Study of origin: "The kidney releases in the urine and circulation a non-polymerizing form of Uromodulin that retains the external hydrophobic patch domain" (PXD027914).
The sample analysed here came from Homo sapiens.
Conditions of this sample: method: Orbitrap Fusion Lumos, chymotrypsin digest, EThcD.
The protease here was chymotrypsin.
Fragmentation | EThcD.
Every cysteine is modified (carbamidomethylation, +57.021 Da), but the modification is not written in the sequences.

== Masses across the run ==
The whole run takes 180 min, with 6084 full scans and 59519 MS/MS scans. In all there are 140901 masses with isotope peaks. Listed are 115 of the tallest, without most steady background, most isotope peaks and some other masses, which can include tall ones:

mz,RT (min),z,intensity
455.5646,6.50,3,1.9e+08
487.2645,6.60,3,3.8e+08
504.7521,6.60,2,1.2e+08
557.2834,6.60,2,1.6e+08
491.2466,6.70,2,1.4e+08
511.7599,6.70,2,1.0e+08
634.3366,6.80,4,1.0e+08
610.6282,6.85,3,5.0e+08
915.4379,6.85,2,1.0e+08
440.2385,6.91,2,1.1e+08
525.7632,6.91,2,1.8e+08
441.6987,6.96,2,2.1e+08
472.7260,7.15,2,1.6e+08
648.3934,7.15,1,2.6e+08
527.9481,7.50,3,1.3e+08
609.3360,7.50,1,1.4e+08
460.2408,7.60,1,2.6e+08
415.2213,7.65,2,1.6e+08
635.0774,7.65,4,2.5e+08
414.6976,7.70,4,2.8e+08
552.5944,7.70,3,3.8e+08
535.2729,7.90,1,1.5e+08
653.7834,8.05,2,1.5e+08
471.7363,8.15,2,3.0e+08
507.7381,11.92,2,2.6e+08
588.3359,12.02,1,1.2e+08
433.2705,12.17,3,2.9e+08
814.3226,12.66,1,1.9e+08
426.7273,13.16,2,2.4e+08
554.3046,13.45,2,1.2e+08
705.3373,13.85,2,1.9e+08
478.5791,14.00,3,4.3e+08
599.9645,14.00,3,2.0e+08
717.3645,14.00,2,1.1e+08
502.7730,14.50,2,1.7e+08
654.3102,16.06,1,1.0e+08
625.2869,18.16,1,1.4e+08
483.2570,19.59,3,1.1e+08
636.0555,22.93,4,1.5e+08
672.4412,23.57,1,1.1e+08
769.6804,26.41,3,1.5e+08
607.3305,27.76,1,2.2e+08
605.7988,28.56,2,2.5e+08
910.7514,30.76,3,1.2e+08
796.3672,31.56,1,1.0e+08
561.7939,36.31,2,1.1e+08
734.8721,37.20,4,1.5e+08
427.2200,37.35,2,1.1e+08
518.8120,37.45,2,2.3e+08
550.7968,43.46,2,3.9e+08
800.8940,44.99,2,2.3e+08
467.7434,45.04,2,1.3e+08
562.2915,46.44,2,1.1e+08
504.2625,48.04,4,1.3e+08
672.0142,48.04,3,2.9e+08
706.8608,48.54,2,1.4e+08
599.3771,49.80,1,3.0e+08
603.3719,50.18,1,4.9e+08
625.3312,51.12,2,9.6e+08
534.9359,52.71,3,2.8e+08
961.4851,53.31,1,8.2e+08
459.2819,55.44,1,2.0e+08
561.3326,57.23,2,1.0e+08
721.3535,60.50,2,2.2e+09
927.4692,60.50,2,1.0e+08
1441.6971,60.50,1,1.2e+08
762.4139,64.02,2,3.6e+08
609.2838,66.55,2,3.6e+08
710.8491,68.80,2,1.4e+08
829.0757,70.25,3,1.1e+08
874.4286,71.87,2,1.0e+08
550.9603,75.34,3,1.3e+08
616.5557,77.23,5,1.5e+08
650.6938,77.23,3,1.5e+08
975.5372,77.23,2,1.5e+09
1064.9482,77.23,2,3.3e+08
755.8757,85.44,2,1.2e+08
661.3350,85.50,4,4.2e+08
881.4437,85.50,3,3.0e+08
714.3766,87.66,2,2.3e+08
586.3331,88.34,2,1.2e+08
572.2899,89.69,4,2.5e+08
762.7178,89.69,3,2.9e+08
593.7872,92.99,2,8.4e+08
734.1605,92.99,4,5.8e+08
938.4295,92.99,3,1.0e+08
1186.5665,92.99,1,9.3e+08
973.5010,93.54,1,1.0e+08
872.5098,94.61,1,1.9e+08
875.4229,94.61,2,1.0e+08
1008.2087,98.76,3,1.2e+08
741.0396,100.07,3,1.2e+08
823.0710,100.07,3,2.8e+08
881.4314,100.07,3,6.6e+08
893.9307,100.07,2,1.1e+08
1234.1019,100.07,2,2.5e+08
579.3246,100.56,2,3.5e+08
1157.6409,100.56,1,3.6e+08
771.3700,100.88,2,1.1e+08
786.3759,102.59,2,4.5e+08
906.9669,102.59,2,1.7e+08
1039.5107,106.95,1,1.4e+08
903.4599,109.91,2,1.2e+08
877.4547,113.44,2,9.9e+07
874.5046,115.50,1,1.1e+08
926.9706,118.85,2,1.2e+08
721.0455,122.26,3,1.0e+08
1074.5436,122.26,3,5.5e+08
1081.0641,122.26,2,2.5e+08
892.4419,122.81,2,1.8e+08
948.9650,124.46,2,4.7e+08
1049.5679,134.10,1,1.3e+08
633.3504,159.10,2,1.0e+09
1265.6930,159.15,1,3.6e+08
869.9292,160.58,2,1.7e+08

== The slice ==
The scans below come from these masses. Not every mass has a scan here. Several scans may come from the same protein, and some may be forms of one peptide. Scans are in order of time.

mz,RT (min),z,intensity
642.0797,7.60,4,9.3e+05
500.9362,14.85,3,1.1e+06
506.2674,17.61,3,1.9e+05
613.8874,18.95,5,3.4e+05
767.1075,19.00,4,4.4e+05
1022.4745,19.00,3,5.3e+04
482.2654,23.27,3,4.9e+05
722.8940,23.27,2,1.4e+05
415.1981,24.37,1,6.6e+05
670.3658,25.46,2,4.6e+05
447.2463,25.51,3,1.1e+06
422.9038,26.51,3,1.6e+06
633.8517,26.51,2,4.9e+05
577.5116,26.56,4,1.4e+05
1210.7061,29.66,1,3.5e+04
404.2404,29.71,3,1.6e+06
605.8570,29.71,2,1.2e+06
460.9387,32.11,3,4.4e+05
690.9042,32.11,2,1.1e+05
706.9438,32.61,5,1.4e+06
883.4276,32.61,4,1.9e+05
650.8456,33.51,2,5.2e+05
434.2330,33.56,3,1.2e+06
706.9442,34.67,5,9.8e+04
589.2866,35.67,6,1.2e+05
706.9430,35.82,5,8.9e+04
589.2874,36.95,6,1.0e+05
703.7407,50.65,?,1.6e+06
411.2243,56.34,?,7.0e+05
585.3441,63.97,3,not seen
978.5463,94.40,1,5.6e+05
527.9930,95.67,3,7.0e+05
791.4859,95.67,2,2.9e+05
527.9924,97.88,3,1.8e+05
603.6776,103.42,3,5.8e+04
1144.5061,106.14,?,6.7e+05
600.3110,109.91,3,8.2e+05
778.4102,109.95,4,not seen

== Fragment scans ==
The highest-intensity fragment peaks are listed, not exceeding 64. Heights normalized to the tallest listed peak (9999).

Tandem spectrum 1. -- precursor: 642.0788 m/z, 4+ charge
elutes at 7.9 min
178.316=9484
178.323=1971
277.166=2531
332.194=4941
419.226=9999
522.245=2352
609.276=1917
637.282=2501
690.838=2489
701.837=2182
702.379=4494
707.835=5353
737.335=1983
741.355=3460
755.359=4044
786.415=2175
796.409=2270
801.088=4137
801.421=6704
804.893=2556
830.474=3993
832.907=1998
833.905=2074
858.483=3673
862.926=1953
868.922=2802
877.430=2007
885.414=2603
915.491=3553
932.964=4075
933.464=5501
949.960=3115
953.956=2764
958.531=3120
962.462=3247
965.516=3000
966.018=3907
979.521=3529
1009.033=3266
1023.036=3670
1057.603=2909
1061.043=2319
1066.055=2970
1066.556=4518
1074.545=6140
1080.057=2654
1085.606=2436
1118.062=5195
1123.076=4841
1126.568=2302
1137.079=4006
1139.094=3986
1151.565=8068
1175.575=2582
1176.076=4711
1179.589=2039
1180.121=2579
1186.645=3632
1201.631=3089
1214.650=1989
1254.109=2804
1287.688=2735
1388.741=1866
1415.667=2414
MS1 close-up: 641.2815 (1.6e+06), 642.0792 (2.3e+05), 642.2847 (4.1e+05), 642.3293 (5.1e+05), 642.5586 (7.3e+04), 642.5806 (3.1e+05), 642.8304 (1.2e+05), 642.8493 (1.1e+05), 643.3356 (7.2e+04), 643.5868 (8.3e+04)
Ion assignments:
  522.25 z4
  741.36 z12²⁺
  1118.06 z20²⁺
  1175.58 z21²⁺
  332.19 c3
  1023.04 c19²⁺
  1080.06 c20²⁺
  1137.08 c21²⁺
  801.09 c22³⁺
  932.96 y16-H2O²⁺
  801.42 c22³⁺+i
  933.46 y16-H2O²⁺+i
  1176.08 z21²⁺+i
Rank 1: KADGTPITQGVETTQPFKQNNKY
Probability correct: 90%

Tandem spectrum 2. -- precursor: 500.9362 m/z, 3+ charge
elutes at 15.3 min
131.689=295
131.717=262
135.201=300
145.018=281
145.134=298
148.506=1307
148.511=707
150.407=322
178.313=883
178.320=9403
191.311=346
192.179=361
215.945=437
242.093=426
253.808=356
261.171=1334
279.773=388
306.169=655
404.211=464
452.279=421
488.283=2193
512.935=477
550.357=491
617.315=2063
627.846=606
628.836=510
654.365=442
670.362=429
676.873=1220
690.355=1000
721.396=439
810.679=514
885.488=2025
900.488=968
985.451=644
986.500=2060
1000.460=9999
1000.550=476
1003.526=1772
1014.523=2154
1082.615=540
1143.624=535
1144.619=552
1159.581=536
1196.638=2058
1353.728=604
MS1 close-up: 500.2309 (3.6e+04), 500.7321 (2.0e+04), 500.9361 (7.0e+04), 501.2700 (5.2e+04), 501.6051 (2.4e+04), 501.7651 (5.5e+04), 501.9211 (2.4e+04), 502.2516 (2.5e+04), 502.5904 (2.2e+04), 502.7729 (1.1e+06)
Ion assignments:
  690.36 y6
  306.17 z2
  617.32 z5
  1014.52 z9
  628.84 z11²⁺
  488.28 c4
  885.49 c8
  1196.64 c11
  676.87 c12²⁺
  1353.73 y12-H2O
  1143.62 z10+H
  1144.62 z10+H+i
Rank 1: EVNKRPSGVPDRF
Probability correct: 99%
From: Immunoglobulin lambda-1 light chain (P0DOX8)

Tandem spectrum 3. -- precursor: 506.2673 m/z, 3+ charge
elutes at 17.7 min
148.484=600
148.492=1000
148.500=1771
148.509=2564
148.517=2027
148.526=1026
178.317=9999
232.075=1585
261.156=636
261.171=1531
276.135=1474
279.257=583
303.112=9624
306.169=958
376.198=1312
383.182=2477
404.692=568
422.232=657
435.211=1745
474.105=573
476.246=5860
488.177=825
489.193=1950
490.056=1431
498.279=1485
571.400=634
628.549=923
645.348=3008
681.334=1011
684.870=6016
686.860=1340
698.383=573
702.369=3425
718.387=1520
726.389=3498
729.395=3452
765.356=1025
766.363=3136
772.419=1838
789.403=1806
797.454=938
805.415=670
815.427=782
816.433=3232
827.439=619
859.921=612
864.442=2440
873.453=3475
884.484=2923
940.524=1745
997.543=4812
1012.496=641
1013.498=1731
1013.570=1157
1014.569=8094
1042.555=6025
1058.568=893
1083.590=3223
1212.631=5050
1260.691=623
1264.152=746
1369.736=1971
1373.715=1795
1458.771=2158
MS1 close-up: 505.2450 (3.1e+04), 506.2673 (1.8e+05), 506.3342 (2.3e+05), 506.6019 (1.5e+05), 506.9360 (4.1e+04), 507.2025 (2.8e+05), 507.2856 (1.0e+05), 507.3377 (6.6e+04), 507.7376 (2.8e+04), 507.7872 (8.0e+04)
Ion assignments:
  718.39 y6
  805.42 y7
  1058.57 y9
  306.17 z2
  435.21 z3
  645.35 z5
  702.37 z6
  789.40 z7
  1042.56 z9
  686.86 z12²⁺
  476.25 c4
  729.40 c6
  816.43 c7
  873.45 c8
  1083.59 c10
  1212.63 c11
  684.87 c12²⁺
  1373.72 z12+H
  815.43 c7-H
Rank 1: QDSKRPSGIPERF
Probability correct: 99%
From: Immunoglobulin lambda variable 3-1 (IGLV3-1, P01715)

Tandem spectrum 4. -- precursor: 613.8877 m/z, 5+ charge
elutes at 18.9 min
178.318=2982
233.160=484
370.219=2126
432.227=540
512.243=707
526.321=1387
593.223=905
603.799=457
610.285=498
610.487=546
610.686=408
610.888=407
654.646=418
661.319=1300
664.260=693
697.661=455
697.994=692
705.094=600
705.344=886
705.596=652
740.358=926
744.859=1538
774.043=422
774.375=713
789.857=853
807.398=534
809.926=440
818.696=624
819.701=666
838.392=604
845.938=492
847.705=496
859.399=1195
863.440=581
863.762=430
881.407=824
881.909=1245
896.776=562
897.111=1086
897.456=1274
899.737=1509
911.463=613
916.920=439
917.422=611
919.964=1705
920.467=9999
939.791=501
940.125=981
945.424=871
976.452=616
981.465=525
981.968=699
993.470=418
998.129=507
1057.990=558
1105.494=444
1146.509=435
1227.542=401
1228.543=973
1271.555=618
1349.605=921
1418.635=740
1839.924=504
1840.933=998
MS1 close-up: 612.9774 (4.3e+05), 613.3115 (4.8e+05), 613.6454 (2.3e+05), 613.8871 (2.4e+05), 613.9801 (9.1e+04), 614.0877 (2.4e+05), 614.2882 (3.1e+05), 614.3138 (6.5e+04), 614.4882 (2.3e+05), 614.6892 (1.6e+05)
Ion assignments:
  593.22 y5
  664.26 y6
  661.32 y12²⁺
  916.92 y17²⁺
  976.45 z9
  1105.49 z10
  789.86 z15²⁺
  1227.54 z22²⁺
  818.70 z22³⁺
  847.71 z23³⁺
  899.74 z24³⁺
  945.42 z25³⁺
  233.16 c2
  370.22 c3
  526.32 c4
  863.44 c7
  432.23 c7²⁺
  512.24 c8²⁺
  744.86 c12²⁺
  881.41 c15²⁺
  981.47 c17²⁺
  654.65 c17³⁺
  697.66 c18³⁺
  740.36 c19³⁺
  774.04 c20³⁺
  896.78 c24³⁺
  939.79 c25³⁺
  610.29 precursor-H2O⁵⁺
  610.49 precursor-NH3⁵⁺
  610.69 precursor-NH3⁵⁺+i
  610.89 precursor-NH3⁵⁺+2i
  697.99 c18³⁺+i
  774.38 c20³⁺+i
  881.91 c15²⁺+i
  897.11 c24³⁺+i
  917.42 y17²⁺+i
  940.13 c25³⁺+i
  981.97 c17²⁺+i
Rank 1: KSHRSYSCQVTHEGSTVEKTVAPTECS
Probability correct: 99%
From: Immunoglobulin lambda-1 light chain (P0DOX8) (or a close relative)

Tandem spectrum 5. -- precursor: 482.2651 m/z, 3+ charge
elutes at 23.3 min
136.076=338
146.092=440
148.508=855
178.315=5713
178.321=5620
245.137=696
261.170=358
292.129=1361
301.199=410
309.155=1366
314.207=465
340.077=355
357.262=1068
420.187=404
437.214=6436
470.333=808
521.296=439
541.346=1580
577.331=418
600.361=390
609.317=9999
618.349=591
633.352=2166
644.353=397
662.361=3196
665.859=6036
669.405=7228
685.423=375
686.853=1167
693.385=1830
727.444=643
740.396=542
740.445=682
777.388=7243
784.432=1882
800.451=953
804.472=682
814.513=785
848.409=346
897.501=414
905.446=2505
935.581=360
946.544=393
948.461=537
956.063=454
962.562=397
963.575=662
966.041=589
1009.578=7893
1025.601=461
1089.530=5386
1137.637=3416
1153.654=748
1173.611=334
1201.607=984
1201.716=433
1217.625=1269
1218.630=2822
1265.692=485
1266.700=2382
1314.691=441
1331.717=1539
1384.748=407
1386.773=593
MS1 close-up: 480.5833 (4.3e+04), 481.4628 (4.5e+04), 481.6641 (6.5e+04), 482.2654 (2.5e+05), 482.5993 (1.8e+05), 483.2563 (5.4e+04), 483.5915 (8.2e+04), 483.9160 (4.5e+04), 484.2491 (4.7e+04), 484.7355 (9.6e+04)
Ion assignments:
  470.33 y4
  685.42 y6
  800.45 y7
  897.50 y8
  1025.60 y9
  1153.65 y10
  577.33 y10²⁺
  357.26 z3
  541.35 z5
  669.41 z6
  784.43 z7
  1009.58 z9
  1137.64 z10
  1265.69 z11
  633.35 z11²⁺
  292.13 b2
  420.19 b3
  309.16 c2
  437.21 c3
  662.36 c5
  777.39 c6
  905.45 c7
  1089.53 c9
  1217.63 c10
  609.32 c10²⁺
  665.86 c11²⁺
  1266.70 z11+H
  136.08 imm(Y)
Rank 1: YQQKPDQSPKLL
Probability correct: 99%
From: Immunoglobulin kappa variable 6D-21 (IGKV6D-21, A0A0A0MT36) (or a close relative)

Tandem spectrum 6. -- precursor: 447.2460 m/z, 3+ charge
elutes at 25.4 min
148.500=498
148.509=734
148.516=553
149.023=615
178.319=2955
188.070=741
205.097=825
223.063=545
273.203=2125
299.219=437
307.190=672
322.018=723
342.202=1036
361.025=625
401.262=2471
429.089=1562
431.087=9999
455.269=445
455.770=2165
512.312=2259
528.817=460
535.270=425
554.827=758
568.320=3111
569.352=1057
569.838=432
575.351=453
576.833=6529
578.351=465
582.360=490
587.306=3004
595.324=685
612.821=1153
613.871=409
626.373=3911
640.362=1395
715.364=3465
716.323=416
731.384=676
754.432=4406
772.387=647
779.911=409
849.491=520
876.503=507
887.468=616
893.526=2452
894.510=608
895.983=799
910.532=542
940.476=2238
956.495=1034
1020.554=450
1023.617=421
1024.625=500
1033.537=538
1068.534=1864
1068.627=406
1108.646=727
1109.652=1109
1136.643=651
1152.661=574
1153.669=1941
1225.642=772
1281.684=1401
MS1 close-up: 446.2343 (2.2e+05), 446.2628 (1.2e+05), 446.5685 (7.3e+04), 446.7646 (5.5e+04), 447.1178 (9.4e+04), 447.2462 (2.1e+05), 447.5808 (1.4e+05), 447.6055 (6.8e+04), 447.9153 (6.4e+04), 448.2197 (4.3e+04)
Ion assignments:
  205.10 y1
  731.38 y5
  956.50 y8
  587.31 z4
  715.36 z5
  772.39 z6
  940.48 z8
  1068.53 z9
  612.82 z10²⁺
  455.27 b4
  568.32 b10²⁺
  273.20 c2
  401.26 c3
  569.35 c5
  626.37 c6
  754.43 c7
  910.53 c8
  455.77 c8²⁺
  1023.62 c9
  512.31 c9²⁺
  1152.66 c10
  576.83 c10²⁺
  1225.64 z10+H
  1024.63 c9+i
Rank 1: VRQAPGQRLEW
Probability correct: 99%
From: Immunoglobulin heavy variable 1-3 (IGHV1-3, A0A0C4DH29)

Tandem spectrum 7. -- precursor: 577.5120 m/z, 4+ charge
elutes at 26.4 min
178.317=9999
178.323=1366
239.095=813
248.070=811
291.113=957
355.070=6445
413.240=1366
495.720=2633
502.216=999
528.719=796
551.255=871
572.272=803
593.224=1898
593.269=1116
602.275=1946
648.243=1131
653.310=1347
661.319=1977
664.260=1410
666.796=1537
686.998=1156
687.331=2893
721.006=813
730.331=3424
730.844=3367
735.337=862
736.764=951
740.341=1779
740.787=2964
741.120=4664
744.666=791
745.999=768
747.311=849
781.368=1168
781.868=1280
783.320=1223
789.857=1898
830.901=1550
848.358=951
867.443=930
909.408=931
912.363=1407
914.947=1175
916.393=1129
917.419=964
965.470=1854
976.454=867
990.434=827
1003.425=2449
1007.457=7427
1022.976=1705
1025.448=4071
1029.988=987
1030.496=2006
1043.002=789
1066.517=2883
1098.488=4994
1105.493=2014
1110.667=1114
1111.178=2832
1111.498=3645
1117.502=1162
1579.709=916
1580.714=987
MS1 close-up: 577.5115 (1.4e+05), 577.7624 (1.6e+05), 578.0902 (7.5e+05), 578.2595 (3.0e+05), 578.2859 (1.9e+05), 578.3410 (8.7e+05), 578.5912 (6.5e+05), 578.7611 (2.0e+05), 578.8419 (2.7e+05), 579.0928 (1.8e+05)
Compared with scan 4, the neutral mass is about 758.38 Da lighter. Shared peaks include that scan's y5, y6, y12²⁺, z9, z10 and z15²⁺. Shifted by that mass, divided by the ion's charge: scan 4's c15²⁺ to 502.22 (c9²⁺ here), c17²⁺ to 602.28 (c11²⁺ here), c25³⁺ to 687.00 (c19³⁺ here).
Ion assignments:
  593.22 y5
  664.26 y6
  661.32 y12²⁺
  687.33 y19³⁺
  648.24 z6
  747.31 z7
  848.36 z8
  976.45 z9
  1105.49 z10
  653.31 z12²⁺
  789.86 z15²⁺
  248.07 b2
  572.27 b16³⁺
  593.27 c5
  730.33 c6
  916.39 c8
  1003.43 c9
  502.22 c9²⁺
  602.28 c11²⁺
  666.80 c12²⁺
  730.84 c13²⁺
  781.37 c14²⁺
  830.90 c15²⁺
  914.95 c17²⁺
  965.47 c18²⁺
  1029.99 c19²⁺
  687.00 c19³⁺
  740.34 c20³⁺
  1579.71 z15+H
  781.87 c14²⁺+i
  1030.50 c19²⁺+i
  1580.71 z15+H+i
Rank 1: SCQVTHEGSTVEKTVAPTECS
Probability correct: 99%
From: Immunoglobulin lambda-1 light chain (P0DOX8) (or a close relative)

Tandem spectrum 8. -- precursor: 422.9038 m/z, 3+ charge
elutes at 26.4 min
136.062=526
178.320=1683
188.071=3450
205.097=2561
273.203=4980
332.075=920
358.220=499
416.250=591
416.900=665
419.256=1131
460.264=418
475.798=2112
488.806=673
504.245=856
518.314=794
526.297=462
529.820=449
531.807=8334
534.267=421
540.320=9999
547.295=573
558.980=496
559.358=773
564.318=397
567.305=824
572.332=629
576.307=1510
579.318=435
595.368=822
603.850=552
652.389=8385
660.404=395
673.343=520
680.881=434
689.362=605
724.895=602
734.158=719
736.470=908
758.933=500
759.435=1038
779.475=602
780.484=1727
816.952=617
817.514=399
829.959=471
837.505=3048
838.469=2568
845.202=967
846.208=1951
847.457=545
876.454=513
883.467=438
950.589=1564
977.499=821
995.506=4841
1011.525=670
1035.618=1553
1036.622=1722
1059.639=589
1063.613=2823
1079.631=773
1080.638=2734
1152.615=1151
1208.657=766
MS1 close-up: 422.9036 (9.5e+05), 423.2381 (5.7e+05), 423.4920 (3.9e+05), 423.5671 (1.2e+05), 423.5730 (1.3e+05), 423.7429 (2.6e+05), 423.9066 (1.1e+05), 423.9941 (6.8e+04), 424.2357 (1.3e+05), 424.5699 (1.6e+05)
Ion assignments:
  205.10 y1
  504.25 y4
  689.36 y6
  883.47 y8
  1011.53 y9
  673.34 z6
  995.51 z9
  576.31 z10²⁺
  531.81 b10²⁺
  273.20 c2
  595.37 c5
  652.39 c6
  780.48 c7
  837.51 c8
  419.26 c8²⁺
  950.59 c9
  475.80 c9²⁺
  1079.63 c10
  540.32 c10²⁺
  1152.62 z10+H
  779.48 c7-H
  416.90 precursor-H2O³⁺
Rank 1: VRQPPGKGLEW
Probability correct: 99%
From: Immunoglobulin heavy variable 4-4 (IGHV4-4, A0A075B6R2)

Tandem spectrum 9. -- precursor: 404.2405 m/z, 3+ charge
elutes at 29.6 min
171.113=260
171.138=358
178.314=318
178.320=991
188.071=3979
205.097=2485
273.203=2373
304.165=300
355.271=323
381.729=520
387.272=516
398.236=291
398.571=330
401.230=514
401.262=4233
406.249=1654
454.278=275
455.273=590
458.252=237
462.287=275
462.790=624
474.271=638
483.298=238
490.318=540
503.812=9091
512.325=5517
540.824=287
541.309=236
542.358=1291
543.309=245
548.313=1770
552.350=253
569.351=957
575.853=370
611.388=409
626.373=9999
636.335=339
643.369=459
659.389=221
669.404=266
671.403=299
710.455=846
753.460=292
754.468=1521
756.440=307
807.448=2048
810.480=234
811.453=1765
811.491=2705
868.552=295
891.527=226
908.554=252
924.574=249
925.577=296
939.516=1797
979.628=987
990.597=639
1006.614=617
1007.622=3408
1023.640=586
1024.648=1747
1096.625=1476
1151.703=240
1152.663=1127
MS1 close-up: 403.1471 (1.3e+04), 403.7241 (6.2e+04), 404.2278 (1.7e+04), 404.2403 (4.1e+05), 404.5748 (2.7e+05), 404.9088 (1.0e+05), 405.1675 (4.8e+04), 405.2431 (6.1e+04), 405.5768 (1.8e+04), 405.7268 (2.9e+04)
Ion assignments:
  205.10 y1
  304.17 y2
  474.27 y4
  659.39 y6
  756.44 y7
  401.23 z3
  458.25 z4
  643.37 z6
  811.45 z8
  939.52 z9
  548.31 z10²⁺
  455.27 b4
  454.28 b9²⁺
  1006.61 b10
  503.81 b10²⁺
  273.20 c2
  401.26 c3
  569.35 c5
  626.37 c6
  754.47 c7
  811.49 c8
  406.25 c8²⁺
  924.57 c9
  462.79 c9²⁺
  1023.64 c10
  512.33 c10²⁺
  1096.63 z10+H
  753.46 c7-H
  810.48 c8-H
  398.24 precursor-H2O³⁺
  171.11 GL internal
  552.35 PGKGLV internal
  398.57 precursor-H2O³⁺+i
Rank 1: VRQAPGKGLVW
Probability correct: 99%
From: Immunoglobulin heavy variable 3-74 (IGHV3-74, A0A0B4J1X5)

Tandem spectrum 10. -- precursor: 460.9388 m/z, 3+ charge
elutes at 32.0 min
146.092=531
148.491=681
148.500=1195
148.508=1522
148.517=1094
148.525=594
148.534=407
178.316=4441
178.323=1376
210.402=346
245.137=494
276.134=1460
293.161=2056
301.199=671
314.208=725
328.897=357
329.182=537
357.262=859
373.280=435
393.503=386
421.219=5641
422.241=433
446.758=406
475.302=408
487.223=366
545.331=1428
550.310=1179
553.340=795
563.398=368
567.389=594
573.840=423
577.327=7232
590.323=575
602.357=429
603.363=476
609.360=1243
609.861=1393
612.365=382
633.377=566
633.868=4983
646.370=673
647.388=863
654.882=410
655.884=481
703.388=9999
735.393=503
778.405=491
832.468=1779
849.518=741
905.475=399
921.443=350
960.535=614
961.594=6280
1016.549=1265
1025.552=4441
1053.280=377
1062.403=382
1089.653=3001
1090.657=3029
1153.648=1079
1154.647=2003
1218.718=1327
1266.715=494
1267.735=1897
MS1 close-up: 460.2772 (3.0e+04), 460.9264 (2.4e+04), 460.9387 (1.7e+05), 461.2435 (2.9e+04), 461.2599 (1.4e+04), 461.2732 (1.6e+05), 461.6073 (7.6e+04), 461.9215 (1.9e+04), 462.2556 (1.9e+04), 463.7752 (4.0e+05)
Ion assignments:
  373.28 y3
  567.39 y5
  849.52 y8
  553.34 y10²⁺
  357.26 z3
  961.59 z9
  1089.65 z10
  545.33 z10²⁺
  609.36 z11²⁺
  276.13 b2
  293.16 c2
  421.22 c3
  646.37 c5
  703.39 c6
  1025.55 c9
  1153.65 c10
  577.33 c10²⁺
  633.87 c11²⁺
  1090.66 z10+H
  1218.72 z11+H
  609.86 z11²⁺+i
Rank 1: FQQKPGQPPKLL
Probability correct: 99%

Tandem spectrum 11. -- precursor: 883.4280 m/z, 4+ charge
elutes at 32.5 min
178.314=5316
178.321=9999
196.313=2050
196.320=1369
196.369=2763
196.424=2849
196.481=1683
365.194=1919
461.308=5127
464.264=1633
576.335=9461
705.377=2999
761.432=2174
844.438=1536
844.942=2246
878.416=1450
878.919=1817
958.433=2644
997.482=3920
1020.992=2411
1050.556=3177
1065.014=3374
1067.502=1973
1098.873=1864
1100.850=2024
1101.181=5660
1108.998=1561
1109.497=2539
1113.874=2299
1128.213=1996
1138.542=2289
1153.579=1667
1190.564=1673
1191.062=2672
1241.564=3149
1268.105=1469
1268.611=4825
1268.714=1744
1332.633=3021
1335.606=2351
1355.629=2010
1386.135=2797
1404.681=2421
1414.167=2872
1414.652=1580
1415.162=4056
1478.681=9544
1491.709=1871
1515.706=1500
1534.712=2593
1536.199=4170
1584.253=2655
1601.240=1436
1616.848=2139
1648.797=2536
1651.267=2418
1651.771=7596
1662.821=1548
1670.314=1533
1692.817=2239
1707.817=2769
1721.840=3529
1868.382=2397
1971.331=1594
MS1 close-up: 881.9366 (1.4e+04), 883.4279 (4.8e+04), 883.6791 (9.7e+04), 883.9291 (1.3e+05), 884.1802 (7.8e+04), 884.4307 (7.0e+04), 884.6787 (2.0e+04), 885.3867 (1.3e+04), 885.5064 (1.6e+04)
Ion assignments:
  365.19 z3
  464.26 z4
  761.43 z7
  1050.56 z10
  1616.85 z15
  1020.99 z18²⁺
  1268.11 z22²⁺
  1332.63 z23²⁺
  1414.17 z24²⁺
  1478.68 z25²⁺
  1536.20 z26²⁺
  1100.85 z28³⁺
  1138.54 z29³⁺
  461.31 c4
  576.34 c5
  705.38 c6
  997.48 c8
  1153.58 c9
  1404.68 c11
  1491.71 c12
  878.42 c14²⁺
  958.43 c15²⁺
  1109.00 c18²⁺
  1241.56 c20²⁺
  1335.61 c22²⁺
  1386.14 c23²⁺
  1534.71 c26²⁺
  1584.25 c27²⁺
  1128.21 c29³⁺
  878.92 precursor-H2O⁴⁺
  1101.18 z28³⁺+i
  1109.50 c18²⁺+i
Rank 1: TLTKDEYERHNSYTCEATHKTSTSPIVKSF
Probability correct: 99%

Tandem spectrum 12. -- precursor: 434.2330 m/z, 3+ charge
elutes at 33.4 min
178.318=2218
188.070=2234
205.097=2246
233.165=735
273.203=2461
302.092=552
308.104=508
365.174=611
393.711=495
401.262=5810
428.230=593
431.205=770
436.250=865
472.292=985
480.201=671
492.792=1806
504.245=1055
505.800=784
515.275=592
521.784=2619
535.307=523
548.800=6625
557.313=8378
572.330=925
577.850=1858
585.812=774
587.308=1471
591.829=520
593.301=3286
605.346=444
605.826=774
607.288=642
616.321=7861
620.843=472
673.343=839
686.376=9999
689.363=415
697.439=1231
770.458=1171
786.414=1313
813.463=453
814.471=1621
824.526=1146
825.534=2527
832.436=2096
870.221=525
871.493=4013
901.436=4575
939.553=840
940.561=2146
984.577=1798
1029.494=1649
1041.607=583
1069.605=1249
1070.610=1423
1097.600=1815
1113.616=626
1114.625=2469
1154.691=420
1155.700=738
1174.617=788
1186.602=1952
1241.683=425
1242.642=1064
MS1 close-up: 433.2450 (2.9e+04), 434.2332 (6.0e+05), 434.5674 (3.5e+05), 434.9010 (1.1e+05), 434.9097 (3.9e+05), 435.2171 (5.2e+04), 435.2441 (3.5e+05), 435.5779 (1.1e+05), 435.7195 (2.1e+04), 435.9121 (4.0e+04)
Ion assignments:
  205.10 y1
  504.25 y4
  689.36 y6
  786.41 y7
  393.71 y7²⁺
  431.21 z3
  616.32 z5
  673.34 z6
  901.44 z8
  1029.49 z9
  593.30 z10²⁺
  515.28 b4
  548.80 b10²⁺
  273.20 c2
  401.26 c3
  686.38 c6
  814.47 c7
  871.49 c8
  436.25 c8²⁺
  984.58 c9
  492.79 c9²⁺
  1113.62 c10
  557.31 c10²⁺
  1186.60 z10+H
  813.46 c7-H
  428.23 precursor-H2O³⁺
Rank 1: VRQMPGKGLEW
Probability correct: 99%
From: Immunoglobulin heavy variable 5-51 (IGHV5-51, A0A0C4DH38) (or a close relative)

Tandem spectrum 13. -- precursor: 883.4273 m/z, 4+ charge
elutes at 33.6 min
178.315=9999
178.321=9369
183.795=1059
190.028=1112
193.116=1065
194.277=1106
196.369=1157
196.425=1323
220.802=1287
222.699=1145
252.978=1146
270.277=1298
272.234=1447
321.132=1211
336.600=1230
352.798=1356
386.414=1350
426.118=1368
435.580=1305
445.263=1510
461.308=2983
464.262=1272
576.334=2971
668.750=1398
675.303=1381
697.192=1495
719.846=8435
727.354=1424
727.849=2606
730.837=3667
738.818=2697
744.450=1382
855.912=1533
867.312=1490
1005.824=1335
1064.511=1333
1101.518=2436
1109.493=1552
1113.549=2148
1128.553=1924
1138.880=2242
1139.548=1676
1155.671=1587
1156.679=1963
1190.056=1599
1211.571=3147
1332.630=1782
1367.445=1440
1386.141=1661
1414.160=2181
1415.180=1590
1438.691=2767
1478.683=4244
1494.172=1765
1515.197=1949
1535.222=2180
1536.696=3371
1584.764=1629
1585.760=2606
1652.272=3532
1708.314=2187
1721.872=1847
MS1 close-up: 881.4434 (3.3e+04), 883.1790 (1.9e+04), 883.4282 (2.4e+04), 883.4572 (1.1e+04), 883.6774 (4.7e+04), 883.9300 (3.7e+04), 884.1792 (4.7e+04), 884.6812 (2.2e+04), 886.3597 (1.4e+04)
The same precursor as scan 11. Recurring here: scan 11's c4, c5, c23²⁺, z4, z23²⁺, z24²⁺ and z25²⁺.
Ion assignments:
  464.26 z4
  1064.51 z19²⁺
  1190.06 z21²⁺
  1332.63 z23²⁺
  1414.16 z24²⁺
  1478.68 z25²⁺
  461.31 c4
  576.33 c5
  1386.14 c23²⁺
Rank 1: TLTKDEYERHNSYTCEATHKTSTSPIVKSF
Probability correct: 90%

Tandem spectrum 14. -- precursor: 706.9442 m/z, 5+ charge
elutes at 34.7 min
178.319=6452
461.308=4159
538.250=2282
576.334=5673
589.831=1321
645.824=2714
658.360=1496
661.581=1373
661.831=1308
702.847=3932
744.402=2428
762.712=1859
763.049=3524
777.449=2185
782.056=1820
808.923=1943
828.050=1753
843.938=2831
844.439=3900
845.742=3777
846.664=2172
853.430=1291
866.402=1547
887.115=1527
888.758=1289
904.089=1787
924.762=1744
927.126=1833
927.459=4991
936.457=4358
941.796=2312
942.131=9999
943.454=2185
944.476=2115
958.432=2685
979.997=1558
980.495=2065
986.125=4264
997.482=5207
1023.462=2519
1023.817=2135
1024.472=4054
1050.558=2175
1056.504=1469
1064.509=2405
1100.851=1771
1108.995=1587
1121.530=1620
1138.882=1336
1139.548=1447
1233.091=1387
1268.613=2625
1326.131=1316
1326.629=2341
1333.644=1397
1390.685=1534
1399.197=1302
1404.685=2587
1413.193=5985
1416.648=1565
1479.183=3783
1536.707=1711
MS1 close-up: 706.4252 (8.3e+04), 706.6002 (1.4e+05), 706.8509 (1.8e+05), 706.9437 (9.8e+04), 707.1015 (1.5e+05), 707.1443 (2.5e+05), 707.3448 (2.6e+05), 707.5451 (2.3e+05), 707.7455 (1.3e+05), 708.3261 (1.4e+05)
The same neutral mass as scan 11, at another charge, but 2 min later. Shared peaks include that scan's c4, c5, c8, c11, c15²⁺, c18²⁺, z10 and z28³⁺.
Ion assignments:
  777.45 y7
  1050.56 z10
  589.83 z11²⁺
  658.36 z12²⁺
  744.40 z14²⁺
  808.92 z15²⁺
  1064.51 z19²⁺
  1121.53 z20²⁺
  845.74 z22³⁺
  888.76 z23³⁺
  986.13 z25³⁺
  1024.47 z26³⁺
  1100.85 z28³⁺
  461.31 c4
  576.33 c5
  997.48 c8
  645.82 c10²⁺
  1404.69 c11
  702.85 c11²⁺
  958.43 c15²⁺
  1109.00 c18²⁺
  828.05 c20³⁺
  1056.50 c27³⁺
Rank 1: TLTKDEYERHNSYTCEATHKTSTSPIVKSF
Probability correct: 90%

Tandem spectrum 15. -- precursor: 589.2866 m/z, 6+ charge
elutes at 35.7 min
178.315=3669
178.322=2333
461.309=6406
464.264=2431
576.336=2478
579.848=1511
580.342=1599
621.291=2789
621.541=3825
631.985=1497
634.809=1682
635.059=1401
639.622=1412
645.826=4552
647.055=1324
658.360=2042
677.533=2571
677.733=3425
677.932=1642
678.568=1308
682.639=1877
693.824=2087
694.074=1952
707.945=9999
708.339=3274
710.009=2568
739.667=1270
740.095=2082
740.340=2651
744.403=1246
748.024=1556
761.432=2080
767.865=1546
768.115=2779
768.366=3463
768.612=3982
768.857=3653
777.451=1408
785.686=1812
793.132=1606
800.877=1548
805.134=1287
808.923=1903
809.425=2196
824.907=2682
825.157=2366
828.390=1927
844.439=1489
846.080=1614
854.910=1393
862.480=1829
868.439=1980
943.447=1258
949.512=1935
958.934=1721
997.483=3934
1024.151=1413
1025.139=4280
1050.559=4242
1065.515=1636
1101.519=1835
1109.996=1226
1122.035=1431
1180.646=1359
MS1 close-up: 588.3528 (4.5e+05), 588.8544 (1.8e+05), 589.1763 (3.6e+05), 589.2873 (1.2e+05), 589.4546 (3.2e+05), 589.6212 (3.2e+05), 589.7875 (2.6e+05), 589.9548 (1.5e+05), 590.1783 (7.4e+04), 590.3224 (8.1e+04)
The same neutral mass as scan 13, in a different charge state, but 2 min later. Shared peaks include that scan's c4, c5 and z4.
Ion assignments:
  777.45 y7
  631.99 y17³⁺
  464.26 z4
  761.43 z7
  862.48 z8
  949.51 z9
  1050.56 z10
  658.36 z12²⁺
  744.40 z14²⁺
  808.92 z15²⁺
  710.01 z19³⁺
  748.02 z20³⁺
  461.31 c4
  576.34 c5
  868.44 c7
  997.48 c8
  645.83 c10²⁺
  739.67 c18³⁺
  809.43 z15²⁺+i
Rank 1: TLTKDEYERHNSYTCEATHKTSTSPIVKSF
Probability correct: 99%

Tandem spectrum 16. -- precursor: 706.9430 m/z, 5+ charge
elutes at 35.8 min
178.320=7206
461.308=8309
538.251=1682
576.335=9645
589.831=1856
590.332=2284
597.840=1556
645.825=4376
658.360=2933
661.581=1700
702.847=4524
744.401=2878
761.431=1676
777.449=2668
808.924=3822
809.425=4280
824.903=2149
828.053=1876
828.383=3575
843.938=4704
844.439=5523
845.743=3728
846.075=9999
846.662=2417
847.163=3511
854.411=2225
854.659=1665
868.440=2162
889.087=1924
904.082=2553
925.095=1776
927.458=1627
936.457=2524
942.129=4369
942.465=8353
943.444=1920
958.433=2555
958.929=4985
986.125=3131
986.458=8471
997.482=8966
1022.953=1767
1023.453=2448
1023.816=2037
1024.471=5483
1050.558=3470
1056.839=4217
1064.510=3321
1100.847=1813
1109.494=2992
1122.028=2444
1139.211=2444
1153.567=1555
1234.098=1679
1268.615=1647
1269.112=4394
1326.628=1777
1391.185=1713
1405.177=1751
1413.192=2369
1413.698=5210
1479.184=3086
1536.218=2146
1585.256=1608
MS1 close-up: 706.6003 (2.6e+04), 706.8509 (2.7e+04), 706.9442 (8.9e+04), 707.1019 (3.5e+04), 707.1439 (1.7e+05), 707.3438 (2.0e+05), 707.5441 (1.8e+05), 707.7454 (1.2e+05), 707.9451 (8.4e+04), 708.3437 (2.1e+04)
The same neutral mass as scan 13, in a different charge state, but 2 min later. The peaks in common include scan 13's c4, c5 and z19²⁺.
Ion assignments:
  777.45 y7
  597.84 y11²⁺
  761.43 z7
  1050.56 z10
  589.83 z11²⁺
  658.36 z12²⁺
  744.40 z14²⁺
  808.92 z15²⁺
  1064.51 z19²⁺
  845.74 z22³⁺
  986.13 z25³⁺
  1024.47 z26³⁺
  1100.85 z28³⁺
  461.31 c4
  576.34 c5
  868.44 c7
  997.48 c8
  645.83 c10²⁺
  702.85 c11²⁺
  958.43 c15²⁺
  1022.95 c16²⁺
  828.05 c20³⁺
  590.33 z11²⁺+i
  809.43 z15²⁺+i
  828.38 c20³⁺+i
  846.08 z22³⁺+i
  958.93 c15²⁺+i
  986.46 z25³⁺+i
  1023.45 c16²⁺+i
Rank 1: TLTKDEYERHNSYTCEATHKTSTSPIVKSF
Probability correct: 90%

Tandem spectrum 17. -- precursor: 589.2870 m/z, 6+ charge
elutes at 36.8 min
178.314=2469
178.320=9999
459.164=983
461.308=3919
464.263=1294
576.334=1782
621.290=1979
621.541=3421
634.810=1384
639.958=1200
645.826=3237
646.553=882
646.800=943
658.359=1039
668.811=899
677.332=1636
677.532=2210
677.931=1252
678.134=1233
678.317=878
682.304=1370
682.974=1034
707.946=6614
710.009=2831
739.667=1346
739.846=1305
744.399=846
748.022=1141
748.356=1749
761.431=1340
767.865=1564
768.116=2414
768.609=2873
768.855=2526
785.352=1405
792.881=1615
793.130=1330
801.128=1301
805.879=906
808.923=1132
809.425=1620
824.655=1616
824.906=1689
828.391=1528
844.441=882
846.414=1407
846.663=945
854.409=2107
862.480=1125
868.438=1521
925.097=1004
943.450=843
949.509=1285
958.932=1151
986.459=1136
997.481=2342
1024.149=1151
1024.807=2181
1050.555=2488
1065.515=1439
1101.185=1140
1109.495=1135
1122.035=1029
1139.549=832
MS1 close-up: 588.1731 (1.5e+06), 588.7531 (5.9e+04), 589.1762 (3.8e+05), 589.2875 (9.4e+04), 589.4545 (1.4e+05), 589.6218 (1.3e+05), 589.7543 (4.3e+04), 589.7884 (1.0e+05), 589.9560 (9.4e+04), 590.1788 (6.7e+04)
The same neutral mass as scan 16, at another charge. Shared peaks include scan 16's c7, c8, c10²⁺, z7, z10, z12²⁺, z14²⁺ and z15²⁺.
Ion assignments:
  464.26 z4
  761.43 z7
  862.48 z8
  949.51 z9
  1050.56 z10
  658.36 z12²⁺
  744.40 z14²⁺
  808.92 z15²⁺
  710.01 z19³⁺
  748.02 z20³⁺
  461.31 c4
  576.33 c5
  868.44 c7
  997.48 c8
  645.83 c10²⁺
  682.30 c16³⁺
  739.67 c18³⁺
  785.35 c19³⁺
  748.36 z20³⁺+i
  809.43 z15²⁺+i
Rank 1: TLTKDEYERHNSYTCEATHKTSTSPIVKSF
Probability correct: 99%

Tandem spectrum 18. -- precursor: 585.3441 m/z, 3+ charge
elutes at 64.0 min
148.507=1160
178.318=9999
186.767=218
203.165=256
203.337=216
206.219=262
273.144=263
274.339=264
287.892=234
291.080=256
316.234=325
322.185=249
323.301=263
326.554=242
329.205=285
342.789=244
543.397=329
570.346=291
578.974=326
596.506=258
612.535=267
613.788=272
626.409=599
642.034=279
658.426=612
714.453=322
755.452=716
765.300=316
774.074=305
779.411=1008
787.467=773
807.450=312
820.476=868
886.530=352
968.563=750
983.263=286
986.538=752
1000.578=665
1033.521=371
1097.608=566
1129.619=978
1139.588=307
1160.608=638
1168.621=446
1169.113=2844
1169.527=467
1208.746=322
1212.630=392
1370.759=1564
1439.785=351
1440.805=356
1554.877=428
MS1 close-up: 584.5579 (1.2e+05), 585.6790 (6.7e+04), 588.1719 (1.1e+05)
Ion assignments:
  1554.88 y15
  626.41 z6
  755.45 z7
  968.56 z10
  1097.61 z11
  1212.63 z12
  1439.79 z14
  316.23 c3
  543.40 c5
  658.43 c6
  787.47 c7
  886.53 c8
  1000.58 c10
  1129.62 c11
  1370.76 c14
  820.48 c16²⁺
  1440.81 z14+H
Rank 1: AKVKVDEVGGEALGRLL
Probability correct: 99%
From: Hemoglobin fetal subunit beta (P02081, Bos taurus) (or a close relative), a common contaminant

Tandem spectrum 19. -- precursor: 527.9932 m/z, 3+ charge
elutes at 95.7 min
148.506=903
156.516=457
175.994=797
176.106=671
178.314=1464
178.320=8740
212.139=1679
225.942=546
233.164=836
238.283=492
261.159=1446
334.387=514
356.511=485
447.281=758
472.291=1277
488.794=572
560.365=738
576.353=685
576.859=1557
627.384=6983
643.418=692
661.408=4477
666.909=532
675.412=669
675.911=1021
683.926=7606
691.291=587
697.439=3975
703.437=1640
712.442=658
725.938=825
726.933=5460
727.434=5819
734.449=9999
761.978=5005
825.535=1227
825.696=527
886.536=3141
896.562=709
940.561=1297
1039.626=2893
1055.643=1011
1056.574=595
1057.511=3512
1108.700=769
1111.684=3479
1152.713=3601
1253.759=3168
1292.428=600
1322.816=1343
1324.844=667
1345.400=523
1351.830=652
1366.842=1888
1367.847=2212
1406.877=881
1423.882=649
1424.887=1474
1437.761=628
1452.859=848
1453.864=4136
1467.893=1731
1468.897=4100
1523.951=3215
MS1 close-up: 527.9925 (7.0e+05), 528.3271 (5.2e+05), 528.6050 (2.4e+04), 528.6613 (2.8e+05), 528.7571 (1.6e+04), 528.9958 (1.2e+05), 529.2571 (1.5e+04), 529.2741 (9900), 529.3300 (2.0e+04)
Ion assignments:
  447.28 y4
  560.37 y5
  661.41 y12²⁺
  643.42 z6
  886.54 z8
  1111.68 z10
  1452.86 z13
  726.93 z13²⁺
  261.16 b2
  675.41 b12²⁺
  725.94 b13²⁺
  472.29 c4
  697.44 c6
  825.54 c7
  940.56 c8
  1039.63 c9
  1152.71 c10
  576.86 c10²⁺
  1253.76 c11
  627.38 c11²⁺
  1366.84 c12
  683.93 c12²⁺
  1467.89 c13
  734.45 c13²⁺
  1453.86 z13+H
  233.16 a2
  675.91 b12²⁺+i
  727.43 z13²⁺+i
  1367.85 c12+i
Rank 1: IFPPKPKDVLTITL
Probability correct: 99%

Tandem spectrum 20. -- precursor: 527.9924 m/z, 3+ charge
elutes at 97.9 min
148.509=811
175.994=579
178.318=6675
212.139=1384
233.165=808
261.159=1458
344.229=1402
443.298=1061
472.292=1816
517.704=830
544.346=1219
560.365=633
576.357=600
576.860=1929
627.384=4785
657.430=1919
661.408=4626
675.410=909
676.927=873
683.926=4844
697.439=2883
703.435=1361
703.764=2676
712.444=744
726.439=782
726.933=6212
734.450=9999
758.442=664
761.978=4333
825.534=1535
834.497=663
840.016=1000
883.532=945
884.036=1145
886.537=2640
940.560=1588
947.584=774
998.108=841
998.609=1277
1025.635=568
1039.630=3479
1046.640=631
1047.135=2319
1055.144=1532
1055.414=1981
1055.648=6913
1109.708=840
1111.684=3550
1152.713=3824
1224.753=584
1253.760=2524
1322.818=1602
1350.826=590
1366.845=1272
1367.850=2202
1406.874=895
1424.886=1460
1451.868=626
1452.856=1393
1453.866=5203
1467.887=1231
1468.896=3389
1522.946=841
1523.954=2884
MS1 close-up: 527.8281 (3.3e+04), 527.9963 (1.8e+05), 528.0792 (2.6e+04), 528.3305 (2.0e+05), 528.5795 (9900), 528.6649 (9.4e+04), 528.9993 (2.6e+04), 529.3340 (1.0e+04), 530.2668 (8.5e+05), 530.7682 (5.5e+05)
The same precursor as scan 19, but 2 min later. The peaks in common include that scan's c13, c13²⁺, y5, y12²⁺, z8, z10, z13 and z13²⁺.
Ion assignments:
  560.37 y5
  1224.75 y11
  661.41 y12²⁺
  544.35 z5
  758.44 z7
  886.54 z8
  1111.68 z10
  1452.86 z13
  726.93 z13²⁺
  261.16 b2
  675.41 b12²⁺
  472.29 c4
  697.44 c6
  825.53 c7
  940.56 c8
  1039.63 c9
  1152.71 c10
  576.86 c10²⁺
  1253.76 c11
  627.38 c11²⁺
  1366.85 c12
  683.93 c12²⁺
  1467.89 c13
  734.45 c13²⁺
  1453.87 z13+H
  233.17 a2
Rank 1: IFPPKPKDVLTITL
Probability correct: 99%

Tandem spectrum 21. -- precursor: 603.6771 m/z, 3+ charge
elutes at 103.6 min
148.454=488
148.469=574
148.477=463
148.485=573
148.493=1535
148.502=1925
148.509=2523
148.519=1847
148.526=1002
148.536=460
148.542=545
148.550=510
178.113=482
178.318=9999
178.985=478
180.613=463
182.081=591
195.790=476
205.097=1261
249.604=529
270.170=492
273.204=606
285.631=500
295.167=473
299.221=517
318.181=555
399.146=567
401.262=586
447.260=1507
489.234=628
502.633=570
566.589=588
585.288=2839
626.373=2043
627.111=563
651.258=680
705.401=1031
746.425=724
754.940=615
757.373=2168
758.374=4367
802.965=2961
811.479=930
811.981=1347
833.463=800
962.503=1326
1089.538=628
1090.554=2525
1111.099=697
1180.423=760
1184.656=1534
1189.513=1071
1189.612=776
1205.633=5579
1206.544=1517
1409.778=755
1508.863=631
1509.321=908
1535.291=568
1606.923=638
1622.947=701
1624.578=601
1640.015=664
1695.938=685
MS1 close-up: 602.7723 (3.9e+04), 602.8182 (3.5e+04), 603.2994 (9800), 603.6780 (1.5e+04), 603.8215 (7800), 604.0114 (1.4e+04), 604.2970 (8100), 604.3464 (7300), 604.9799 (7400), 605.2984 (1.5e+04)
Ion assignments:
  205.10 y1
  318.18 y2
  1184.66 z10
  746.43 b14²⁺
  802.97 b15²⁺
  273.20 c2
  401.26 c3
  626.37 c6
  811.48 c8
  705.40 c13²⁺
  1508.86 c14
  754.94 c14²⁺
  1205.63 b11-NH3
Rank 1: VRQAPGKGLEWVAVIW
Probability correct: 90%
From: Immunoglobulin heavy variable 3-33 (IGHV3-33, P01772)

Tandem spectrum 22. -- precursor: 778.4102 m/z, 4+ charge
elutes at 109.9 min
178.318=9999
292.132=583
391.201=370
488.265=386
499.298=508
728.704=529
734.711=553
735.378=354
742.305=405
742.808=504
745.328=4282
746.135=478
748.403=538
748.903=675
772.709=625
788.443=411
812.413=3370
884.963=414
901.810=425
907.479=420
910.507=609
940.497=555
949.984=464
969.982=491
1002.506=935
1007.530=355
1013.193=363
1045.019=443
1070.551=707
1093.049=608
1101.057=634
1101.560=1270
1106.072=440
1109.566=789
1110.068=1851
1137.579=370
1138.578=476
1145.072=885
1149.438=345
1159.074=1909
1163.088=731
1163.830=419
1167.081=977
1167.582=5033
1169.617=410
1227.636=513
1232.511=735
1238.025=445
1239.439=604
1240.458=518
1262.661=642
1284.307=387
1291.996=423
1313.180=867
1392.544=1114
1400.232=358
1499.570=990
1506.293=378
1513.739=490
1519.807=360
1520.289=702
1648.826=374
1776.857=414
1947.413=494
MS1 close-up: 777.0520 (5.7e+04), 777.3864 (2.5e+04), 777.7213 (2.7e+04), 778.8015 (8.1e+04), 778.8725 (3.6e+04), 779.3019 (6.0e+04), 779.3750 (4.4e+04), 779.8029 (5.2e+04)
Ion assignments:
  292.13 y2
  391.20 y3
  1002.51 y18²⁺
  1109.57 y20²⁺
  488.27 z4
  788.44 z7
  1101.56 z20²⁺
  1013.19 z28³⁺
  812.41 b23³⁺
  907.48 b26³⁺
  940.50 b27³⁺
  499.30 c5
  910.51 c9
  884.96 c17²⁺
  1101.06 y20-NH3²⁺
  1145.07 b22-H2O²⁺
  1110.07 y20²⁺+i
Rank 1: GQPKANPTVTLFPPSSEELQANKATLVCL
Probability correct: 90%
From: Immunoglobulin lambda-1 light chain (P0DOX8) (or a close relative)

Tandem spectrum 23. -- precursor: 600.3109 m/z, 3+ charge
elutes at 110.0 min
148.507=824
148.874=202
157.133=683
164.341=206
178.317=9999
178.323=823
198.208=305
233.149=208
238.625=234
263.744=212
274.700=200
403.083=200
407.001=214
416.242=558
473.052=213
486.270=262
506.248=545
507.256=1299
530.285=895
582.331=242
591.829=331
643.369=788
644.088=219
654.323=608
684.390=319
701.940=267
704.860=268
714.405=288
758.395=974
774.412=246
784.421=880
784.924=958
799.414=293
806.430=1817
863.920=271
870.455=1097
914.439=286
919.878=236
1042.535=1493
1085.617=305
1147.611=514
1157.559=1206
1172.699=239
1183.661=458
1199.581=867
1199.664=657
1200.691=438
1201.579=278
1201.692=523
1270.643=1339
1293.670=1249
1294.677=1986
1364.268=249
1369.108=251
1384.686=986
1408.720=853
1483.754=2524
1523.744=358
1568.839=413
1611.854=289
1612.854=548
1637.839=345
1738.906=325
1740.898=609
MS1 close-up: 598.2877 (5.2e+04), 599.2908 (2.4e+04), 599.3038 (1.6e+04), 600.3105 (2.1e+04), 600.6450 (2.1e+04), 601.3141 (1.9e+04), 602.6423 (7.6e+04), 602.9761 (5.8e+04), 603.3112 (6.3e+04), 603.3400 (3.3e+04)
Ion assignments: none made
Rank 1: no peptide assigned

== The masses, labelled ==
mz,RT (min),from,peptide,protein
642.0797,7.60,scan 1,KADGTPITQGVETTQPFKQNNKY,-
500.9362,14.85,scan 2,EVNKRPSGVPDRF,Immunoglobulin lambda-1 light chain (P0DOX8)
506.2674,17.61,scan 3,QDSKRPSGIPERF,IGLV3-1
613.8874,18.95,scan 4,KSHRSYSCQVTHEGSTVEKTVAPTECS,Immunoglobulin lambda-1 light chain (P0DOX8) (or a close relative)
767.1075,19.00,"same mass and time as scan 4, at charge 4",KSHRSYSCQVTHEGSTVEKTVAPTECS,Immunoglobulin lambda-1 light chain (P0DOX8) (or a close relative)
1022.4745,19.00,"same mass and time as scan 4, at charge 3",KSHRSYSCQVTHEGSTVEKTVAPTECS,Immunoglobulin lambda-1 light chain (P0DOX8) (or a close relative)
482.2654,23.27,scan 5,YQQKPDQSPKLL,IGKV6D-21 (or a close relative)
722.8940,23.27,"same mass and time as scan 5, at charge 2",YQQKPDQSPKLL,IGKV6D-21 (or a close relative)
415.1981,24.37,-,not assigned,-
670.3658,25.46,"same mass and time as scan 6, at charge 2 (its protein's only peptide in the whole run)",VRQAPGQRLEW,IGHV1-3 (rests on one peptide)
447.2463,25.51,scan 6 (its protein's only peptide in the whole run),VRQAPGQRLEW,IGHV1-3 (rests on one peptide)
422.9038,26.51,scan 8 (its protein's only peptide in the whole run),VRQPPGKGLEW,IGHV4-4 (rests on one peptide)
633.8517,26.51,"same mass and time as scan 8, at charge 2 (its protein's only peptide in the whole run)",VRQPPGKGLEW,IGHV4-4 (rests on one peptide)
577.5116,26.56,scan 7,SCQVTHEGSTVEKTVAPTECS,Immunoglobulin lambda-1 light chain (P0DOX8) (or a close relative)
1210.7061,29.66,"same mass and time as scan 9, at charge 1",VRQAPGKGLVW,IGHV3-74
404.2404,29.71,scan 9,VRQAPGKGLVW,IGHV3-74
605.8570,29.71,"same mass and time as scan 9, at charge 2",VRQAPGKGLVW,IGHV3-74
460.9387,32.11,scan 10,FQQKPGQPPKLL,-
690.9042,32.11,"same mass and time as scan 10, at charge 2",FQQKPGQPPKLL,-
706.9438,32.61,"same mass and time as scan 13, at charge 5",TLTKDEYERHNSYTCEATHKTSTSPIVKSF,-
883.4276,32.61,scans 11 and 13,TLTKDEYERHNSYTCEATHKTSTSPIVKSF,-
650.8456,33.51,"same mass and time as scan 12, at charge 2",VRQMPGKGLEW,IGHV5-51 (or a close relative)
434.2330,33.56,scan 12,VRQMPGKGLEW,IGHV5-51 (or a close relative)
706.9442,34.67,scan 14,TLTKDEYERHNSYTCEATHKTSTSPIVKSF,-
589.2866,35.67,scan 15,TLTKDEYERHNSYTCEATHKTSTSPIVKSF,-
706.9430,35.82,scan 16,TLTKDEYERHNSYTCEATHKTSTSPIVKSF,-
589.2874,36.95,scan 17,TLTKDEYERHNSYTCEATHKTSTSPIVKSF,-
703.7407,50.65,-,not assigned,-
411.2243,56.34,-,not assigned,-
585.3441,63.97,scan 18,AKVKVDEVGGEALGRLL,"Hemoglobin fetal subunit beta (P02081) of Bos taurus (or a close relative), a contaminant"
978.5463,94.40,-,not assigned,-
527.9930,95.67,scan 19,IFPPKPKDVLTITL,-
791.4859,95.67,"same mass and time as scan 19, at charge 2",IFPPKPKDVLTITL,-
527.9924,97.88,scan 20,IFPPKPKDVLTITL,-
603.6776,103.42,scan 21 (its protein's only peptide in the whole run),VRQAPGKGLEWVAVIW,IGHV3-33 (rests on one peptide)
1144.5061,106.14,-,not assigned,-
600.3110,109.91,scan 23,not assigned,-
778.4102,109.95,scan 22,GQPKANPTVTLFPPSSEELQANKATLVCL,Immunoglobulin lambda-1 light chain (P0DOX8) (or a close relative)

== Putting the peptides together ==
- Scans 2, 4, 7 and 22: 4 peptides of Immunoglobulin lambda-1 light chain (P0DOX8). These scans cover residues 52-64, 111-139 and 190-216 of its 216 residues. 3 of the peptides could also come from a close relative.